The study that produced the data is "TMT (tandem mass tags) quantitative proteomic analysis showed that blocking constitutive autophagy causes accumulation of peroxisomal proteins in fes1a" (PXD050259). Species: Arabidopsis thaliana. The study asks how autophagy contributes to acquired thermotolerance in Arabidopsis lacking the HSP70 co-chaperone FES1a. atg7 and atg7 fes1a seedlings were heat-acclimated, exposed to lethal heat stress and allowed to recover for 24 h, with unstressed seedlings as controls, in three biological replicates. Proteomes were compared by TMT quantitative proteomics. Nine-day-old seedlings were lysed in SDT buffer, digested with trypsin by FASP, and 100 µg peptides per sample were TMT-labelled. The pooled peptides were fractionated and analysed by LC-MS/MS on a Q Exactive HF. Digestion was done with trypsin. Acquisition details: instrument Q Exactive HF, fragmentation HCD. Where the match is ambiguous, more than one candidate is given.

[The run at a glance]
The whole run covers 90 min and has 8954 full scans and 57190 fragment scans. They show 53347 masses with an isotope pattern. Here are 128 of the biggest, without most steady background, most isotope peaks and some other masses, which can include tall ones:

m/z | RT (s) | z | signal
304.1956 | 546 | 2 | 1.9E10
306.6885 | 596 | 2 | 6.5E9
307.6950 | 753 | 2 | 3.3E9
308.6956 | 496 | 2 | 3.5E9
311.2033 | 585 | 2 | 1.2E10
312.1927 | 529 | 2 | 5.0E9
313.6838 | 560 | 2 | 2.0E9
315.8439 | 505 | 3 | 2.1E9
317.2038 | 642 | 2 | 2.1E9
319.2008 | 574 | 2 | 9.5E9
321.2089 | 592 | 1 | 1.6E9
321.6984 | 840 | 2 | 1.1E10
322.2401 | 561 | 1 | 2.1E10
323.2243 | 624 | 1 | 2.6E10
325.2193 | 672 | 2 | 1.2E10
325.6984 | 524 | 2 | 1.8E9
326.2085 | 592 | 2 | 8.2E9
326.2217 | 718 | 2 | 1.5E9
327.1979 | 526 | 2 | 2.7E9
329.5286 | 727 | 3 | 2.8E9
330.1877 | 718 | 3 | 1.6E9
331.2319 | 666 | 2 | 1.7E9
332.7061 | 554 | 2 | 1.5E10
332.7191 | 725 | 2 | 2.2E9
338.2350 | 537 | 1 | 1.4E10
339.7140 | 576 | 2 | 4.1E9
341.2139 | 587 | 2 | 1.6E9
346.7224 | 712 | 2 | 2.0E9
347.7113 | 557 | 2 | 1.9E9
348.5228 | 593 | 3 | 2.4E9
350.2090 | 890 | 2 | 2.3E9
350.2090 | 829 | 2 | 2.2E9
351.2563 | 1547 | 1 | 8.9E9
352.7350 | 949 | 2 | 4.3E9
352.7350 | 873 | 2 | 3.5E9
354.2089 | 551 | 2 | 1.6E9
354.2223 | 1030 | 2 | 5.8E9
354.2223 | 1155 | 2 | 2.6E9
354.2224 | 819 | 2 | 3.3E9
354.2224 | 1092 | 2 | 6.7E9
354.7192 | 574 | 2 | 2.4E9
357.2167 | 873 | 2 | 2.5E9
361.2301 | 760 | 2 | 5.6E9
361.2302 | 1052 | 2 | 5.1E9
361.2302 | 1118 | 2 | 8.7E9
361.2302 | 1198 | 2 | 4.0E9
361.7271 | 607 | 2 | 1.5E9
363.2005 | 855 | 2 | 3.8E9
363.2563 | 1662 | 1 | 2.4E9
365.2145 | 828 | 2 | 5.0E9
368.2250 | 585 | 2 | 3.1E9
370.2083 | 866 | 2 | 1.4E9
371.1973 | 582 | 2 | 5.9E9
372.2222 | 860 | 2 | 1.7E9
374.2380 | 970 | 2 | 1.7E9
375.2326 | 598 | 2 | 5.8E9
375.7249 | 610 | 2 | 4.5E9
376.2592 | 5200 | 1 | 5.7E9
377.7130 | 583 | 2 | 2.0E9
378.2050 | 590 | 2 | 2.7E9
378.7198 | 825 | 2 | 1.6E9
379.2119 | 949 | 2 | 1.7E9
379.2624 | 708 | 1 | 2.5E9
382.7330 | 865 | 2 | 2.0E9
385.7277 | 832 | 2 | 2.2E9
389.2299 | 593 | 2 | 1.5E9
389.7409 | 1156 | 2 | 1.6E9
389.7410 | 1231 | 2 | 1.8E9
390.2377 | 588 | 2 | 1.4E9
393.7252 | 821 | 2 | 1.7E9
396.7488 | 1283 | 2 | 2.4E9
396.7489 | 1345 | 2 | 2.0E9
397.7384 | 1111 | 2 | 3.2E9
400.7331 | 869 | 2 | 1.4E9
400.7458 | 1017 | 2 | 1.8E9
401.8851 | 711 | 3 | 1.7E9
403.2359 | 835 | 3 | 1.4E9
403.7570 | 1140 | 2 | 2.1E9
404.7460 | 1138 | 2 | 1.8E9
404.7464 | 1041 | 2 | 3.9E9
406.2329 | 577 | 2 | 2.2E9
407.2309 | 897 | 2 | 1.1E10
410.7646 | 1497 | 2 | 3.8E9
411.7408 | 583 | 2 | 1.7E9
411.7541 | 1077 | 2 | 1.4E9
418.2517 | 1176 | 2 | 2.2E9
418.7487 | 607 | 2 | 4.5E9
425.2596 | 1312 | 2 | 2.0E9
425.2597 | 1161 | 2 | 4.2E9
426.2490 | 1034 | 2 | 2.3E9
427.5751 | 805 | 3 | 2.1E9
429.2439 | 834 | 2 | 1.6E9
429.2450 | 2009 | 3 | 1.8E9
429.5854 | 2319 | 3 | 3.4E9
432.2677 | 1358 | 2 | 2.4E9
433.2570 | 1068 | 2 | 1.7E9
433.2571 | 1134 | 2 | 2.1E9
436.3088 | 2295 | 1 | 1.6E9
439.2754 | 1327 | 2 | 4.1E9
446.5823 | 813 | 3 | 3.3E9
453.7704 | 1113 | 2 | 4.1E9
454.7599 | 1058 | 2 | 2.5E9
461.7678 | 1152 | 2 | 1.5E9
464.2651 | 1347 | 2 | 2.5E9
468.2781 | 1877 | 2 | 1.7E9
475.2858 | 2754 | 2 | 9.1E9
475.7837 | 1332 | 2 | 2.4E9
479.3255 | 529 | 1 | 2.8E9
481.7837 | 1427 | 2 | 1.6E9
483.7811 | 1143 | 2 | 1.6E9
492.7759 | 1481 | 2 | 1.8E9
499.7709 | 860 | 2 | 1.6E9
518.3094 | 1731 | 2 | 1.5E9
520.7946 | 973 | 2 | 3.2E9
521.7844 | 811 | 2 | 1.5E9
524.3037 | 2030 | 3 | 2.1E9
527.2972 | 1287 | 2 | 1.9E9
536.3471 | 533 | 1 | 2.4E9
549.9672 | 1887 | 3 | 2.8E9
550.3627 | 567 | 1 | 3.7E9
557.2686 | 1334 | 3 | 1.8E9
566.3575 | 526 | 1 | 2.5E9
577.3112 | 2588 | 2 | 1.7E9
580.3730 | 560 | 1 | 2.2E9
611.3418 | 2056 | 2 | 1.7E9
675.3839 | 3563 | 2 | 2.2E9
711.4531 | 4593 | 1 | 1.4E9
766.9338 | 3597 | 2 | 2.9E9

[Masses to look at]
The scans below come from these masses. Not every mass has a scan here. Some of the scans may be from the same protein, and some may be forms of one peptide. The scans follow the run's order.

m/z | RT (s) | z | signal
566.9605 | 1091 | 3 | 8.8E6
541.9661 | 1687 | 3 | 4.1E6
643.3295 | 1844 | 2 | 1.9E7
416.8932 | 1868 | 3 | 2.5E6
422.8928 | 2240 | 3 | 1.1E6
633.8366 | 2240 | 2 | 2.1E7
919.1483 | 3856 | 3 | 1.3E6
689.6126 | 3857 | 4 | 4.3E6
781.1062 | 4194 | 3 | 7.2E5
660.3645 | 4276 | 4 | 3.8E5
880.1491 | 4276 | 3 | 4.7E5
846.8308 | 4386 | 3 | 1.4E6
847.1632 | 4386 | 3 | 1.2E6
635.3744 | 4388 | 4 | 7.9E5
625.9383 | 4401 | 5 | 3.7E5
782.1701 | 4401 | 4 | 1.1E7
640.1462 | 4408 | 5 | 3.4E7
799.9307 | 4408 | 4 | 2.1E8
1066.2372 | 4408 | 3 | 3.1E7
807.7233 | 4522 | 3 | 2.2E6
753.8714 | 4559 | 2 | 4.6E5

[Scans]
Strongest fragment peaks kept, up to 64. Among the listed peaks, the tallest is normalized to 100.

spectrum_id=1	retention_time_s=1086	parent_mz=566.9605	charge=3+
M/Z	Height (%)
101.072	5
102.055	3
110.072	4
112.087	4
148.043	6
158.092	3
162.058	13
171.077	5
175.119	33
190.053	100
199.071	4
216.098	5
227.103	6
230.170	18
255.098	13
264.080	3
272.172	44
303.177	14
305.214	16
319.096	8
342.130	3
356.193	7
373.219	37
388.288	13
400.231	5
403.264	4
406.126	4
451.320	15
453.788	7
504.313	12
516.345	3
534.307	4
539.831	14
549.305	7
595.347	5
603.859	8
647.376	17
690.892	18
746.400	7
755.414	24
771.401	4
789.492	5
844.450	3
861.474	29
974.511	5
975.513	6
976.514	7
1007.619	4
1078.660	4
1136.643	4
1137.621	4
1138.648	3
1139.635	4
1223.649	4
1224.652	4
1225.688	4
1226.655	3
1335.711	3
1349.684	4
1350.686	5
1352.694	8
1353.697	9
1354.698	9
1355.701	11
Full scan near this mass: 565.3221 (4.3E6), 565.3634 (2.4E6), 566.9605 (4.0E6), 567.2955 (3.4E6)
Interpreted peaks: 175.119 = y1, 373.219 = y3, 403.264 = y4²⁺, 453.788 = y5²⁺, 1007.619 = y6, 504.313 = y6²⁺, 1078.660 = y7, 539.831 = y7²⁺, 603.859 = y8²⁺, 647.376 = y9²⁺, 690.892 = y10²⁺, 755.414 = y11²⁺, 190.053 = b1, 319.096 = b2, 406.126 = b3, 158.092 = y1-NH3, 356.193 = y3-NH3, 595.347 = y8-NH3²⁺, 255.098 = b2-CH4SO, 342.130 = b3-CH4SO, 162.058 = a1, 216.098 = int SQ, 101.072 = immonium Q, 102.055 = immonium E, 112.087 = immonium R-NH3, 305.214 = whole tag
Putative peptide: (ac)-M(ox)ESSQATTK(tmtpro)PTR, firm, 99%
From: Probable histone H2A.5 (At5g27670, Q94F49)

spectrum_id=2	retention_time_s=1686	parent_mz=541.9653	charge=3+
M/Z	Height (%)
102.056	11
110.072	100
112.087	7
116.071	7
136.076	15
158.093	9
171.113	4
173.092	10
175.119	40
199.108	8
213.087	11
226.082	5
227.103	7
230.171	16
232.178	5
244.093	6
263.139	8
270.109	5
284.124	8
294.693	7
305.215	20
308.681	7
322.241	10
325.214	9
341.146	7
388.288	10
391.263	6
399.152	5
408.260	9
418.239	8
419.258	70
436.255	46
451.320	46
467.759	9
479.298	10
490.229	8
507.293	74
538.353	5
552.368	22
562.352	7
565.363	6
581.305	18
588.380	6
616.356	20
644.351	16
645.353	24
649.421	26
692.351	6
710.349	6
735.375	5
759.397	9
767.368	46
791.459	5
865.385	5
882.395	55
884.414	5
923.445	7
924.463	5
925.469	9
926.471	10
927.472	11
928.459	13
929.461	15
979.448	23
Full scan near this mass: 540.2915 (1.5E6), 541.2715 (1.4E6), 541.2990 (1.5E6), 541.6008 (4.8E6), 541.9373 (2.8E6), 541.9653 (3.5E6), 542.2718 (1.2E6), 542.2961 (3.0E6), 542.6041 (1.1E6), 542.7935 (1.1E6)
Interpreted peaks: 451.320 = y1, 552.368 = y2, 649.421 = y3, 325.214 = y3²⁺, 419.258 = b1, 645.353 = b3, 759.397 = b4, 391.263 = a1, 341.146 = int PEN, 102.056 = immonium E, 305.215 = whole tag
Putative peptide: (tmtpro)-NPENESPTK(tmtpro), firm, 99%
From: Acylamino-acid-releasing enzyme (AARE, Q84LM4)

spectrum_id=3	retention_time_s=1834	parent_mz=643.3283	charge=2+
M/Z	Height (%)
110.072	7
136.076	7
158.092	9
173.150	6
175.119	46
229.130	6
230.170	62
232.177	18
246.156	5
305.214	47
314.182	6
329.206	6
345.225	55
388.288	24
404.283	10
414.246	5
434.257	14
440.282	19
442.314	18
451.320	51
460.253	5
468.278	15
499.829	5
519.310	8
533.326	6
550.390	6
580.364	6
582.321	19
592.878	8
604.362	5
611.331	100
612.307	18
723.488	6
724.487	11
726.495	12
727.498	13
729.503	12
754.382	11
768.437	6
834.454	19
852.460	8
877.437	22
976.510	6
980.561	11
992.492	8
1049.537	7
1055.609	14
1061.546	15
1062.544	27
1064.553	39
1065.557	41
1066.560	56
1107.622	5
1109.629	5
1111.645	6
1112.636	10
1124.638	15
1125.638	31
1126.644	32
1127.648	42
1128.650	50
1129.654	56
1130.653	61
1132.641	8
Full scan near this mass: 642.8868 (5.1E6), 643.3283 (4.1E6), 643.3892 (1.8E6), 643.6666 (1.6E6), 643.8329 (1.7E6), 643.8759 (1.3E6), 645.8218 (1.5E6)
Interpreted peaks: 175.119 = y1, 246.156 = y2, 345.225 = y3, 460.253 = y4, 468.278 = b1, 582.321 = b3, 158.092 = y1-NH3, 229.130 = y2-NH3, 754.382 = y8-CH4SO, 877.437 = b6-CH4SO, 976.510 = b7-CH4SO, 440.282 = a1, 611.331 = precursor-CH4SO²⁺, 136.076 = immonium Y, 305.214 = whole tag
Putative peptide: (tmtpro)-YGGPM(ox)DVAR, good, 90%
From: Mitochondrial carnitine/acylcarnitine carrier-like protein (BOU, Q93XM7)

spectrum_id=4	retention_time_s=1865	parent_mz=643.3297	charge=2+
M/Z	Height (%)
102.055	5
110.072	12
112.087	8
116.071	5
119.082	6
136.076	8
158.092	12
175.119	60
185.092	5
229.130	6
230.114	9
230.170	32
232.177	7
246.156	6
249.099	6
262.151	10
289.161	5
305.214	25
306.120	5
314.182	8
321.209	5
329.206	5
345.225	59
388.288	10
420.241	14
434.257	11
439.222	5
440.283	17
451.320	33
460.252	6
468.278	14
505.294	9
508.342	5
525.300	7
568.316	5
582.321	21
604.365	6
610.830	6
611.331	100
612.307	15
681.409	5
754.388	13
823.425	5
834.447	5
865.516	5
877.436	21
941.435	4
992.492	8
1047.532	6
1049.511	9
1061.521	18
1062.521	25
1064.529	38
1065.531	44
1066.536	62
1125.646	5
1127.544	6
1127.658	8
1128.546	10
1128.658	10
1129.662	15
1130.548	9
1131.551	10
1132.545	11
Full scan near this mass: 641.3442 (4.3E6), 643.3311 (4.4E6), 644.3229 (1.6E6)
Same precursor as scan 3. Shared peaks include scan 3's b1, b3, y1, y2, y3 and y4.
Interpreted peaks: 175.119 = y1, 246.156 = y2, 345.225 = y3, 460.252 = y4, 468.278 = b1, 525.300 = b2, 582.321 = b3, 941.435 = b6, 158.092 = y1-NH3, 229.130 = y2-NH3, 754.388 = y8-CH4SO, 877.436 = b6-CH4SO, 440.283 = a1, 611.331 = precursor-CH4SO²⁺, 112.087 = immonium R-NH3, 136.076 = immonium Y, 305.214 = whole tag
Putative peptide: (tmtpro)-YGGPM(ox)DVAR, firm, 99%
From: Mitochondrial carnitine/acylcarnitine carrier-like protein (BOU, Q93XM7)

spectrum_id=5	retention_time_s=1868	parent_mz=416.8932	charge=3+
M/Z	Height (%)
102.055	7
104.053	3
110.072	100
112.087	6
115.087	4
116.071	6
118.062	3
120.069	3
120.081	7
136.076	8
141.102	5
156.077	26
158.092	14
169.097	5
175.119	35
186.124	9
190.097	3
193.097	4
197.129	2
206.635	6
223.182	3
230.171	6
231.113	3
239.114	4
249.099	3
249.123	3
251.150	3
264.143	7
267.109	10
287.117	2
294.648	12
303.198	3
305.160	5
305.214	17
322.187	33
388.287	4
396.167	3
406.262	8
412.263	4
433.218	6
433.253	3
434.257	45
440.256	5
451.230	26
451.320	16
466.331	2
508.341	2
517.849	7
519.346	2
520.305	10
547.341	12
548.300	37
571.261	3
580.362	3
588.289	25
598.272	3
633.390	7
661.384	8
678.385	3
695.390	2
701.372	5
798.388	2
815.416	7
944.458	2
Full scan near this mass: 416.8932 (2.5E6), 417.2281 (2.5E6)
Interpreted peaks: 175.119 = y1, 322.187 = y2, 451.230 = y3, 588.289 = y4, 294.648 = y4²⁺, 701.372 = y5, 815.416 = y6, 434.257 = b1, 548.300 = b2, 661.384 = b3, 158.092 = y1-NH3, 305.160 = y2-NH3, 433.218 = y3-H2O, 571.261 = y4-NH3, 798.388 = y6-NH3, 406.262 = a1, 520.305 = a2, 633.390 = a3, 239.114 = int HE-CO, 249.099 = int HE-H2O, 251.150 = int LH, 267.109 = int HE, 102.055 = immonium E, 110.072 = immonium H, 112.087 = immonium R-NH3, 120.081 = immonium F, 305.214 = whole tag
Putative peptide: (tmtpro)-ENLHEFR, firm, 99%
From: Inositol-tetrakisphosphate 1-kinase 1 (ITPK1, Q9SBA5)

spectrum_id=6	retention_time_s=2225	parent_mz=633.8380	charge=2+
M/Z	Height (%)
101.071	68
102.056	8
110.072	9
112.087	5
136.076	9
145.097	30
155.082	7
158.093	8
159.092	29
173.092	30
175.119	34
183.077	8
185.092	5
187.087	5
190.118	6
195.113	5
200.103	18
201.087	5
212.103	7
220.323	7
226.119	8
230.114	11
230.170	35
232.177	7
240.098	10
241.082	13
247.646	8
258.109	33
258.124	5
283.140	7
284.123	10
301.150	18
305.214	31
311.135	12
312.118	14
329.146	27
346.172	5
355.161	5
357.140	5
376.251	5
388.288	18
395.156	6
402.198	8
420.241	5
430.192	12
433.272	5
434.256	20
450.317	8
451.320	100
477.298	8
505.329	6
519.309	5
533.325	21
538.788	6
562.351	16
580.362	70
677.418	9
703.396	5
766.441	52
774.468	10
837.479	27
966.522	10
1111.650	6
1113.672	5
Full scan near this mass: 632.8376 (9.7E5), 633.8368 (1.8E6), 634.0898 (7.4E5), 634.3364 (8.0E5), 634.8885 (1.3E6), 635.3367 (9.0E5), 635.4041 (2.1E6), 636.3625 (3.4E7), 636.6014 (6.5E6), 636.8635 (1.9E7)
Interpreted peaks: 451.320 = y1, 580.362 = y2, 766.441 = y3, 837.479 = y4, 966.522 = y5, 173.092 = b2, 301.150 = b3, 430.192 = b4, 562.351 = y2-H2O, 538.788 = y6-H2O²⁺, 155.082 = b2-H2O, 283.140 = b3-H2O, 284.123 = b3-NH3, 145.097 = a2, 402.198 = a4, 183.077 = int EA-H2O, 200.103 = int AQ, 201.087 = int EA, 230.114 = int QE-CO, 240.098 = int QE-H2O, 258.109 = int QE, 258.124 = int AW, 311.135 = int AQE-H2O, 329.146 = int AQE, 101.071 = immonium Q, 102.056 = immonium E, 159.092 = immonium W, 305.214 = whole tag
Putative peptide: TAQEAWEK(tmtpro), firm, 99%
From: Protein CURVATURE THYLAKOID 1B, chloroplastic (CURT1B, Q8LCA1)

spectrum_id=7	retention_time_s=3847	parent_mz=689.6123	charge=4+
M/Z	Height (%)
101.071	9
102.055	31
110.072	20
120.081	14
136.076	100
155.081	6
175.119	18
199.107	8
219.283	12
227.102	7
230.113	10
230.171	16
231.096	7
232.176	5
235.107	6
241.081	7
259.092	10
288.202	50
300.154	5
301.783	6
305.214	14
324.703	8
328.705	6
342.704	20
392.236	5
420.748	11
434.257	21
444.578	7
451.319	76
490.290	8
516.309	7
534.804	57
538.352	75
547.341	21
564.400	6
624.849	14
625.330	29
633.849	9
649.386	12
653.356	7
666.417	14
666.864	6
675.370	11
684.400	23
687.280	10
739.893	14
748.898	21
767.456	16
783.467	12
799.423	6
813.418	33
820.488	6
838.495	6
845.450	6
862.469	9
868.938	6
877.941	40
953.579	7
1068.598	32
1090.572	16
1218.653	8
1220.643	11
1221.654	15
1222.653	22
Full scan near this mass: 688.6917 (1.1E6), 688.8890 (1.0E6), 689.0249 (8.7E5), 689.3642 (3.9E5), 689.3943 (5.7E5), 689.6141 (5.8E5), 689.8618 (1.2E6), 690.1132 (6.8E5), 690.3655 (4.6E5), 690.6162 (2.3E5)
Interpreted peaks: 451.319 = y1, 538.352 = y2, 666.417 = y3, 767.456 = y4, 838.495 = y5, 434.257 = b1, 547.341 = b2, 684.400 = b3, 342.704 = b3²⁺, 783.467 = b4, 392.236 = b4²⁺, 420.748 = b5²⁺, 953.579 = b6, 1068.598 = b7, 534.804 = b7²⁺, 633.849 = b9²⁺, 748.898 = b11²⁺, 813.418 = b12²⁺, 877.941 = b13²⁺, 649.386 = y3-NH3, 324.703 = y3-H2O²⁺, 820.488 = y5-H2O, 624.849 = b9-H2O²⁺, 675.370 = b10-H2O²⁺, 739.893 = b11-H2O²⁺, 868.938 = b13-H2O²⁺, 199.107 = int PT, 230.113 = int TQ, 231.096 = int TE, 235.107 = int YA, 241.081 = int EE-H2O, 259.092 = int EE, 300.154 = int PTT, 687.280 = int PTTEEE, 101.071 = immonium Q, 102.055 = immonium E, 110.072 = immonium H, 136.076 = immonium Y, 305.214 = whole tag
Putative peptide: (tmtpro)-ELHVGLDPTTEEEYATQSK(tmtpro), firm, 99%
From: Acylamino-acid-releasing enzyme (AARE, Q84LM4)

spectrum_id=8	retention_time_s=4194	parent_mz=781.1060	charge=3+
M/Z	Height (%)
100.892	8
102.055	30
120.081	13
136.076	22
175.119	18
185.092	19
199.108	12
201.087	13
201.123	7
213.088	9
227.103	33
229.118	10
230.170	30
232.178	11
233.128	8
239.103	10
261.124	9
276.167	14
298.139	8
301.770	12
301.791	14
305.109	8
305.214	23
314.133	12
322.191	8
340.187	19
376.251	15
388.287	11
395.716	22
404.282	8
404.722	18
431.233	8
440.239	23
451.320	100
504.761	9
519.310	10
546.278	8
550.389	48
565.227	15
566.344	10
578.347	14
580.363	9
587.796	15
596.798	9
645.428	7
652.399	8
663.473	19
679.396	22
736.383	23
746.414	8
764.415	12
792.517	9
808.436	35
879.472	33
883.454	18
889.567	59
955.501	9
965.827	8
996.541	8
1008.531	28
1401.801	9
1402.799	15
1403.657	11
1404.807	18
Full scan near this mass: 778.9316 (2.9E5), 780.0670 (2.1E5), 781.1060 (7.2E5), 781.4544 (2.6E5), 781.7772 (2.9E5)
Interpreted peaks: 451.320 = y1, 550.389 = y2, 663.473 = y3, 792.517 = y4, 889.567 = y5, 376.251 = b1, 578.347 = b3, 679.396 = b4, 808.436 = b5, 879.472 = b6, 340.187 = int ELP, 102.055 = immonium E, 305.214 = whole tag
Putative peptide: (tmtpro)-ATTTEAETTELPEIVK(tmtpro), firm, 99%
From: Protein CURVATURE THYLAKOID 1B, chloroplastic (CURT1B, Q8LCA1)

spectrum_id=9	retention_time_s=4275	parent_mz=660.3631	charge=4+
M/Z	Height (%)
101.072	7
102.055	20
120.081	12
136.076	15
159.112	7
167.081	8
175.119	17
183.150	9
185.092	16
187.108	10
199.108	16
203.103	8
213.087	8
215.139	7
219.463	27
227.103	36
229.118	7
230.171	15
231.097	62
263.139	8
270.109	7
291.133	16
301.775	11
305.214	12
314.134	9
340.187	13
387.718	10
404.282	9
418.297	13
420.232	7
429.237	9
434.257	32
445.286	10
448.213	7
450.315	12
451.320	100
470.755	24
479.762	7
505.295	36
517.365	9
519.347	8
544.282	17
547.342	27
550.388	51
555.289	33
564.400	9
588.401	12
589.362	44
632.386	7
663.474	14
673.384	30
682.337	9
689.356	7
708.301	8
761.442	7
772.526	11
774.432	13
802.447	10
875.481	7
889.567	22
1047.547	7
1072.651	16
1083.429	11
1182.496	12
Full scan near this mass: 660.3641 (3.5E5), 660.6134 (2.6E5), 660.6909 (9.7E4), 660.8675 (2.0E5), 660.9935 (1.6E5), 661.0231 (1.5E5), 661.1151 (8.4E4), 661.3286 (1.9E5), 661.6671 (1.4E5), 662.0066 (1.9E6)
Compared with scan 8, this peptide measures about 297.13 Da heavier. The peaks in common include scan 8's y1, y2, y3 and y5. Moved by the same mass: that scan's b1 to 673.384 (b4 here), b3 to 875.481 (b6 here).
Interpreted peaks: 451.320 = y1, 550.388 = y2, 663.474 = y3, 889.567 = y5, 445.286 = y5²⁺, 434.257 = b1, 505.295 = b2, 673.384 = b4, 774.432 = b5, 875.481 = b6, 340.187 = int ELP, 102.055 = immonium E, 305.214 = whole tag
Putative peptide: (tmtpro)-EAPATTTEAETTELPEIVK(tmtpro), firm, 99%
From: Protein CURVATURE THYLAKOID 1B, chloroplastic (CURT1B, Q8LCA1)

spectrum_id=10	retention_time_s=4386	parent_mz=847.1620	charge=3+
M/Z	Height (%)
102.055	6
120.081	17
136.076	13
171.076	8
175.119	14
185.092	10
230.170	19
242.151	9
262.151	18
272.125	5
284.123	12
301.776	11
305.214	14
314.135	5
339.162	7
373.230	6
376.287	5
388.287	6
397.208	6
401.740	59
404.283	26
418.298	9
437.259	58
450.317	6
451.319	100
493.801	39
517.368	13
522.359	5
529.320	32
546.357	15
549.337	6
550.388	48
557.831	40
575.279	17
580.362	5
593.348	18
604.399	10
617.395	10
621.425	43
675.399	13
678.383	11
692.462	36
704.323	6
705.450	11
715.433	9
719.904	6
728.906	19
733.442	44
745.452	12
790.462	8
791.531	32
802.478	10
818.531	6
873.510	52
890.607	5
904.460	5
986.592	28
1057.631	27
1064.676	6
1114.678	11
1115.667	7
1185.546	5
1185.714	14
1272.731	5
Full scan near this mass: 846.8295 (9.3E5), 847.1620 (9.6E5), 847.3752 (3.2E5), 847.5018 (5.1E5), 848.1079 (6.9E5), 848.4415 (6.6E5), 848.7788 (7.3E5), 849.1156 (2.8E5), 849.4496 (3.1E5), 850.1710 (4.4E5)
Interpreted peaks: 451.319 = y1, 550.388 = y2, 621.425 = y3, 692.462 = y4, 791.531 = y5, 890.607 = y6, 418.298 = b1, 546.357 = b2, 617.395 = b3, 745.452 = b4, 802.478 = b5, 873.510 = b6, 986.592 = b7, 1057.631 = b8, 1272.731 = b11, 604.399 = y3-NH3, 242.151 = int GAL, 305.214 = whole tag
Putative peptide: (tmtpro)-LQAQGALAGASTTSSVVAAVK(tmtpro) selected as M+1, firm, 99%
From: Mitochondrial carnitine/acylcarnitine carrier-like protein (BOU, Q93XM7)

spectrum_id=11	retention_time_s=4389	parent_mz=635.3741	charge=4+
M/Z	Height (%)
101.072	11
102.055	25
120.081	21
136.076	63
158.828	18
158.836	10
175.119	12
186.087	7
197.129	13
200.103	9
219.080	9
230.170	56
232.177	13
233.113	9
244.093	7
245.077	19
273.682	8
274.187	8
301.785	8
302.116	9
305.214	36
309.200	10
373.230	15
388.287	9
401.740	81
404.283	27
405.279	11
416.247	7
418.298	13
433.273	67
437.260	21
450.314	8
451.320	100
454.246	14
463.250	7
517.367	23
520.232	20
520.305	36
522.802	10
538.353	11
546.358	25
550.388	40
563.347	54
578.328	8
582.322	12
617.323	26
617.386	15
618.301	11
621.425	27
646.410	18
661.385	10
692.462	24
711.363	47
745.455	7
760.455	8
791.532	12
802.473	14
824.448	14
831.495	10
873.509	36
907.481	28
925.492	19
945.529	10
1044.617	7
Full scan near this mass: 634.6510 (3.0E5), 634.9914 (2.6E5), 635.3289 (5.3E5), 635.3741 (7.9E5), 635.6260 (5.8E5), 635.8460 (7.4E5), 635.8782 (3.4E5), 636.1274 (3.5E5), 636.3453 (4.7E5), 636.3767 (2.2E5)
Interpreted peaks: 451.320 = y1, 550.388 = y2, 621.425 = y3, 692.462 = y4, 791.532 = y5, 418.298 = b1, 546.358 = b2, 745.455 = b4, 802.473 = b5, 873.509 = b6, 200.103 = int AGA, 101.072 = immonium Q, 305.214 = whole tag
Putative peptide: (tmtpro)-LQAQGALAGASTTSSVVAAVK(tmtpro), firm, 99%
From: Mitochondrial carnitine/acylcarnitine carrier-like protein (BOU, Q93XM7)

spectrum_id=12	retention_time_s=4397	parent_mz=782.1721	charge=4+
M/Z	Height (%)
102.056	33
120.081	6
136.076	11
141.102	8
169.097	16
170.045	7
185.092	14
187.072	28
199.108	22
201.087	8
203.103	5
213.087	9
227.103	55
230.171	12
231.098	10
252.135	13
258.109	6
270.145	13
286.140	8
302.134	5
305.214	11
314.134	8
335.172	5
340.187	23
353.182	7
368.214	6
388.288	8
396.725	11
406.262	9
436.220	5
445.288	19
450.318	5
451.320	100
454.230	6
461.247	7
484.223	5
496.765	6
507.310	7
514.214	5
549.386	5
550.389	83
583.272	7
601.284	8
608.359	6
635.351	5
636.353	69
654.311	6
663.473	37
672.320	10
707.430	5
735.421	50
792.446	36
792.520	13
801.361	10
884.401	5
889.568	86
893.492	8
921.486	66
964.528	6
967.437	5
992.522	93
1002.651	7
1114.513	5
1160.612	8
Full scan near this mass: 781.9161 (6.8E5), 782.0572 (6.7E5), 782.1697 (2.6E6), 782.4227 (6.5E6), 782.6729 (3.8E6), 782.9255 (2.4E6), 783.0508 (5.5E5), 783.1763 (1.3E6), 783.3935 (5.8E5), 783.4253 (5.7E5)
Against scan 9, the neutral mass is about 487.24 Da heavier. The peaks in common include that scan's y1, y2, y3, y5 and y5²⁺. Moved by the same mass: scan 9's b1 to 921.486 (b6 here), b2 to 992.522 (b7 here), b4 to 1160.612 (b9 here).
Interpreted peaks: 451.320 = y1, 550.389 = y2, 663.473 = y3, 792.520 = y4, 889.568 = y5, 445.288 = y5²⁺, 1002.651 = y6, 406.262 = b1, 507.310 = b2, 636.353 = b3, 735.421 = b4, 792.446 = b5, 921.486 = b6, 992.522 = b7, 1160.612 = b9, 608.359 = a3, 707.430 = a4, 893.492 = a6, 964.528 = a7, 141.102 = int AP-CO, 169.097 = int AP, 185.092 = int TT-H2O, 187.072 = int GE, 199.108 = int PE-CO, 201.087 = int EA, 203.103 = int TT, 213.087 = int TE-H2O, 227.103 = int PE, 231.098 = int TE, 252.135 = int PAT-H2O, 258.109 = int GEA, 270.145 = int PAT, 286.140 = int EVG, 302.134 = int TEA, 340.187 = int ELP, 601.284 = int PATTTE, 102.056 = immonium E, 305.214 = whole tag
Putative peptide: (tmtpro)-TTEVGEAPATTTEAETTELPEIVK(tmtpro), firm, 99%
From: Protein CURVATURE THYLAKOID 1B, chloroplastic (CURT1B, Q8LCA1)

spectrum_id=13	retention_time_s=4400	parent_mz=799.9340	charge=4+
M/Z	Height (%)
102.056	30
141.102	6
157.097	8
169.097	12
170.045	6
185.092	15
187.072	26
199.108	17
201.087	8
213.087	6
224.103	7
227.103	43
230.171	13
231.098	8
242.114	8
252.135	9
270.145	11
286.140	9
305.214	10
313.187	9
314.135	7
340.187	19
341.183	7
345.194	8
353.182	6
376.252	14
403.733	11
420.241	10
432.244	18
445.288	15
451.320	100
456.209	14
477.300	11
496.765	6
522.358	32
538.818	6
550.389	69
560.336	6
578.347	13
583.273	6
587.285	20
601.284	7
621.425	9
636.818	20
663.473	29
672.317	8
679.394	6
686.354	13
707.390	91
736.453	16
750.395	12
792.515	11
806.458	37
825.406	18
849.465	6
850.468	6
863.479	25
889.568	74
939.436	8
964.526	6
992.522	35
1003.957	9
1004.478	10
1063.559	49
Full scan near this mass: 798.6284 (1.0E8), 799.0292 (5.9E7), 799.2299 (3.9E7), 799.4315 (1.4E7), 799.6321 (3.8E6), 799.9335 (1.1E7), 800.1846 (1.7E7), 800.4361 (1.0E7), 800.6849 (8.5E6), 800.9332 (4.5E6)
Relative to scan 12, this peptide measures about 71.05 Da heavier. The peaks in common include that scan's y1, y2, y3, y4, y5 and y5²⁺. Moved by the same mass: that scan's b1 to 477.300 (b2 here), b2 to 578.347 (b3 here), b3 to 707.390 (b4 here), b4 to 806.458 (b5 here), b5 to 863.479 (b6 here).
Interpreted peaks: 451.320 = y1, 550.389 = y2, 663.473 = y3, 792.515 = y4, 889.568 = y5, 445.288 = y5²⁺, 376.252 = b1, 477.300 = b2, 578.347 = b3, 707.390 = b4, 806.458 = b5, 863.479 = b6, 992.522 = b7, 1063.559 = b8, 560.336 = b3-H2O, 679.394 = a4, 964.526 = a7, 141.102 = int AP-CO, 157.097 = int VG, 169.097 = int AP, 187.072 = int GE, 199.108 = int PE-CO, 201.087 = int EA, 213.087 = int TE-H2O, 227.103 = int PE, 231.098 = int TE, 252.135 = int PAT-H2O, 270.145 = int PAT, 286.140 = int EVG, 340.187 = int ELP, 341.183 = int APAT, 601.284 = int PATTTE, 102.056 = immonium E, 305.214 = whole tag
Putative peptide: (tmtpro)-ATTEVGEAPATTTEAETTELPEIVK(tmtpro), firm, 99%
From: Protein CURVATURE THYLAKOID 1B, chloroplastic (CURT1B, Q8LCA1)

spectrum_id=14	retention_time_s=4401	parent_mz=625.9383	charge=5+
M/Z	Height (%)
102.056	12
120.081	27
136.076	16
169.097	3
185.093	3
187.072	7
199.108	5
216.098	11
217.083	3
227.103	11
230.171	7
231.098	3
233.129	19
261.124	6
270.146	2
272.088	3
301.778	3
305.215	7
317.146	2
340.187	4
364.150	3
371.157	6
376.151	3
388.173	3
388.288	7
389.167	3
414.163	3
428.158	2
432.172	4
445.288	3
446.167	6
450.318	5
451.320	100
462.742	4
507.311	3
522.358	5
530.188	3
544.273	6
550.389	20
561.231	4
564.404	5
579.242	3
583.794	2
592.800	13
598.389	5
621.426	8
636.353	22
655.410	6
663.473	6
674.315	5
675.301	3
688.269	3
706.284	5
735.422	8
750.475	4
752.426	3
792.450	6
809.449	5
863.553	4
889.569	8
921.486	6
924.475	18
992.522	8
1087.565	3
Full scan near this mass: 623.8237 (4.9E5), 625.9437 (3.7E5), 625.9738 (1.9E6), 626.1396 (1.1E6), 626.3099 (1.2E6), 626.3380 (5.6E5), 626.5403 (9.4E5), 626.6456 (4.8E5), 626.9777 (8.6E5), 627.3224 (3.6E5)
Same neutral mass as scan 12, at another charge and at about the same time. The peaks in common include scan 12's b5, b6, b7, y1, y2, y3, y5 and y5²⁺.
Interpreted peaks: 451.320 = y1, 550.389 = y2, 663.473 = y3, 889.569 = y5, 445.288 = y5²⁺, 507.311 = b2, 636.353 = b3, 735.422 = b4, 792.450 = b5, 921.486 = b6, 992.522 = b7, 270.146 = int PAT, 340.187 = int ELP, 102.056 = immonium E, 305.215 = whole tag
Putative peptide: (tmtpro)-TTEVGEAPATTTEAETTELPEIVK(tmtpro), good, 90%
From: Protein CURVATURE THYLAKOID 1B, chloroplastic (CURT1B, Q8LCA1)

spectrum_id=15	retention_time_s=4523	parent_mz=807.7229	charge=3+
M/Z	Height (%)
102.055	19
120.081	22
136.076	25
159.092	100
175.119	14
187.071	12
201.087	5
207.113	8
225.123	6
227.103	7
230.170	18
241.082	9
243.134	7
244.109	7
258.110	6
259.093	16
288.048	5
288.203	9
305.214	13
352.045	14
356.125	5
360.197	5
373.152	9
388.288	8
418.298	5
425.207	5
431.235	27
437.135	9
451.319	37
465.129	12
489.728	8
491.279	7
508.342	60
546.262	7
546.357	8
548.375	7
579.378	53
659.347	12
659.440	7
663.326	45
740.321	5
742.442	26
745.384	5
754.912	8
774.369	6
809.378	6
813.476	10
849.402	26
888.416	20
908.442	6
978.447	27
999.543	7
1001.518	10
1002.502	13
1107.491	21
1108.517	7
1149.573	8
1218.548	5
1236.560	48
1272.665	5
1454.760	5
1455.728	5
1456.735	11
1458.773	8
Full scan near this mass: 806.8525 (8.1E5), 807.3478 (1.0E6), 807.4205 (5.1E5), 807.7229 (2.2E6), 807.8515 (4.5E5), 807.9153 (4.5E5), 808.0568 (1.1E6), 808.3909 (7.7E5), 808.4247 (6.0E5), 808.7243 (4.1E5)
Interpreted peaks: 451.319 = y1, 508.342 = y2, 579.378 = y3, 742.442 = y4, 813.476 = y5, 999.543 = y7, 491.279 = b2, 663.326 = b4, 849.402 = b5, 978.447 = b6, 1107.491 = b7, 187.071 = int EG, 201.087 = int EA, 241.082 = int EE-H2O, 244.109 = int WG, 258.110 = int GEA, 259.093 = int EE, 373.152 = int EWG, 102.055 = immonium E, 136.076 = immonium Y, 159.092 = immonium W, 305.214 = whole tag
Putative peptide: (tmtpro)-GEGDWEEEWGEAYAGK(tmtpro), firm, 99%
From: Acylamino-acid-releasing enzyme (AARE, Q84LM4)

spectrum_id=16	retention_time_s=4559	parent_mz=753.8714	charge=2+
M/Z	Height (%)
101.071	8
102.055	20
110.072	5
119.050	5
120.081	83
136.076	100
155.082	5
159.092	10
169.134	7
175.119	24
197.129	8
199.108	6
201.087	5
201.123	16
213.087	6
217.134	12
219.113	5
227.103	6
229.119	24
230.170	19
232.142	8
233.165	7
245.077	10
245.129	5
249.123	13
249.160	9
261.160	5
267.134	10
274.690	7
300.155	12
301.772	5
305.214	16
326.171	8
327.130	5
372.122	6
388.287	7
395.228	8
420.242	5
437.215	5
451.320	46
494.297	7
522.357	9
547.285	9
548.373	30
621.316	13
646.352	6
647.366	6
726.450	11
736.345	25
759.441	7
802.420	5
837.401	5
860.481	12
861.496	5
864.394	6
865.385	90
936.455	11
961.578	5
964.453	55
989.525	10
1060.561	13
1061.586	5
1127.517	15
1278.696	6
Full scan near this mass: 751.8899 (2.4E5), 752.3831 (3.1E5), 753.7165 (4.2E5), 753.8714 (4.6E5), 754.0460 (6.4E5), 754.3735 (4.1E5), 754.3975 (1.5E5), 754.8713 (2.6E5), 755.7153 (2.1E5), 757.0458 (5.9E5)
Interpreted peaks: 267.134 = y2, 621.316 = b4, 736.345 = b5, 865.385 = b6, 964.453 = b7, 1127.517 = b8, 102.055 = y1-H2O, 249.123 = y2-H2O, 936.455 = a7, 201.123 = int EV-CO, 229.119 = int EV, 233.165 = int IF-CO, 245.077 = int DE, 261.160 = int IF, 120.081 = immonium F, 136.076 = immonium Y, 305.214 = whole tag
Putative peptide: (tmtpro)-GSGDDEVYIFT, fair, 80%
From: Probable gamma-glutamyl hydrolase 3 (GGH3, Q9ZV85), if the peptide is right

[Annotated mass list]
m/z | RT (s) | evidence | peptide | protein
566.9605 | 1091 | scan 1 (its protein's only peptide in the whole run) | (ac)-M(ox)ESSQATTK(tmtpro)PTR | At5g27670 (rests on one peptide)
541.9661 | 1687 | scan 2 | (tmtpro)-NPENESPTK(tmtpro) | AARE
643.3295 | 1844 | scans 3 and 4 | (tmtpro)-YGGPM(ox)DVAR | BOU
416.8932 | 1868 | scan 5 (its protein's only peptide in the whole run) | (tmtpro)-ENLHEFR | ITPK1 (rests on one peptide)
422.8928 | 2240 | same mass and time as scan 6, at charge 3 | TAQEAWEK(tmtpro) | CURT1B
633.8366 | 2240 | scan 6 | TAQEAWEK(tmtpro) | CURT1B
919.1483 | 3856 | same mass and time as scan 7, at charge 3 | (tmtpro)-ELHVGLDPTTEEEYATQSK(tmtpro) | AARE
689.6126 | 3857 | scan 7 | (tmtpro)-ELHVGLDPTTEEEYATQSK(tmtpro) | AARE
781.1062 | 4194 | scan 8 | (tmtpro)-ATTTEAETTELPEIVK(tmtpro) | CURT1B
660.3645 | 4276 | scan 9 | (tmtpro)-EAPATTTEAETTELPEIVK(tmtpro) | CURT1B
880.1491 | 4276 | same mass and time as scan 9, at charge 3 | (tmtpro)-EAPATTTEAETTELPEIVK(tmtpro) | CURT1B
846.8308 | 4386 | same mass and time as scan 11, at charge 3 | (tmtpro)-LQAQGALAGASTTSSVVAAVK(tmtpro) | BOU
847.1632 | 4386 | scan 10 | (tmtpro)-LQAQGALAGASTTSSVVAAVK(tmtpro) selected as M+1 | BOU
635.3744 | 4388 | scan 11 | (tmtpro)-LQAQGALAGASTTSSVVAAVK(tmtpro) | BOU
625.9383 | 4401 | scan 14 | (tmtpro)-TTEVGEAPATTTEAETTELPEIVK(tmtpro) | CURT1B
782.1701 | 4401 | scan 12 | (tmtpro)-TTEVGEAPATTTEAETTELPEIVK(tmtpro) | CURT1B
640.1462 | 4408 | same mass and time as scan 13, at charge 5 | (tmtpro)-ATTEVGEAPATTTEAETTELPEIVK(tmtpro) | CURT1B
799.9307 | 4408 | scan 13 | (tmtpro)-ATTEVGEAPATTTEAETTELPEIVK(tmtpro) | CURT1B
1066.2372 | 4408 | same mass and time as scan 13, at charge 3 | (tmtpro)-ATTEVGEAPATTTEAETTELPEIVK(tmtpro) | CURT1B
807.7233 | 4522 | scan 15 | (tmtpro)-GEGDWEEEWGEAYAGK(tmtpro) | AARE
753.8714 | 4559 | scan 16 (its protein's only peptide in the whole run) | (tmtpro)-GSGDDEVYIFT (uncertain) | GGH3, if the peptide is right (rests on one peptide)

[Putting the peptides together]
- Scans 2, 7 and 15: 3 peptides of Acylamino-acid-releasing enzyme (AARE, Q84LM4). These scans cover residues 11-29, 116-124 and 200-215 of its 764 residues.
- Scans 3, 4, 10 and 11: 2 peptides of Mitochondrial carnitine/acylcarnitine carrier-like protein (BOU, Q93XM7). These scans cover residues 132-161 of its 300 residues.
- Scans 6, 8, 9, 12, 13 and 14: 5 peptides of Protein CURVATURE THYLAKOID 1B, chloroplastic (CURT1B, Q8LCA1). These scans cover residues 64-96 of its 174 residues.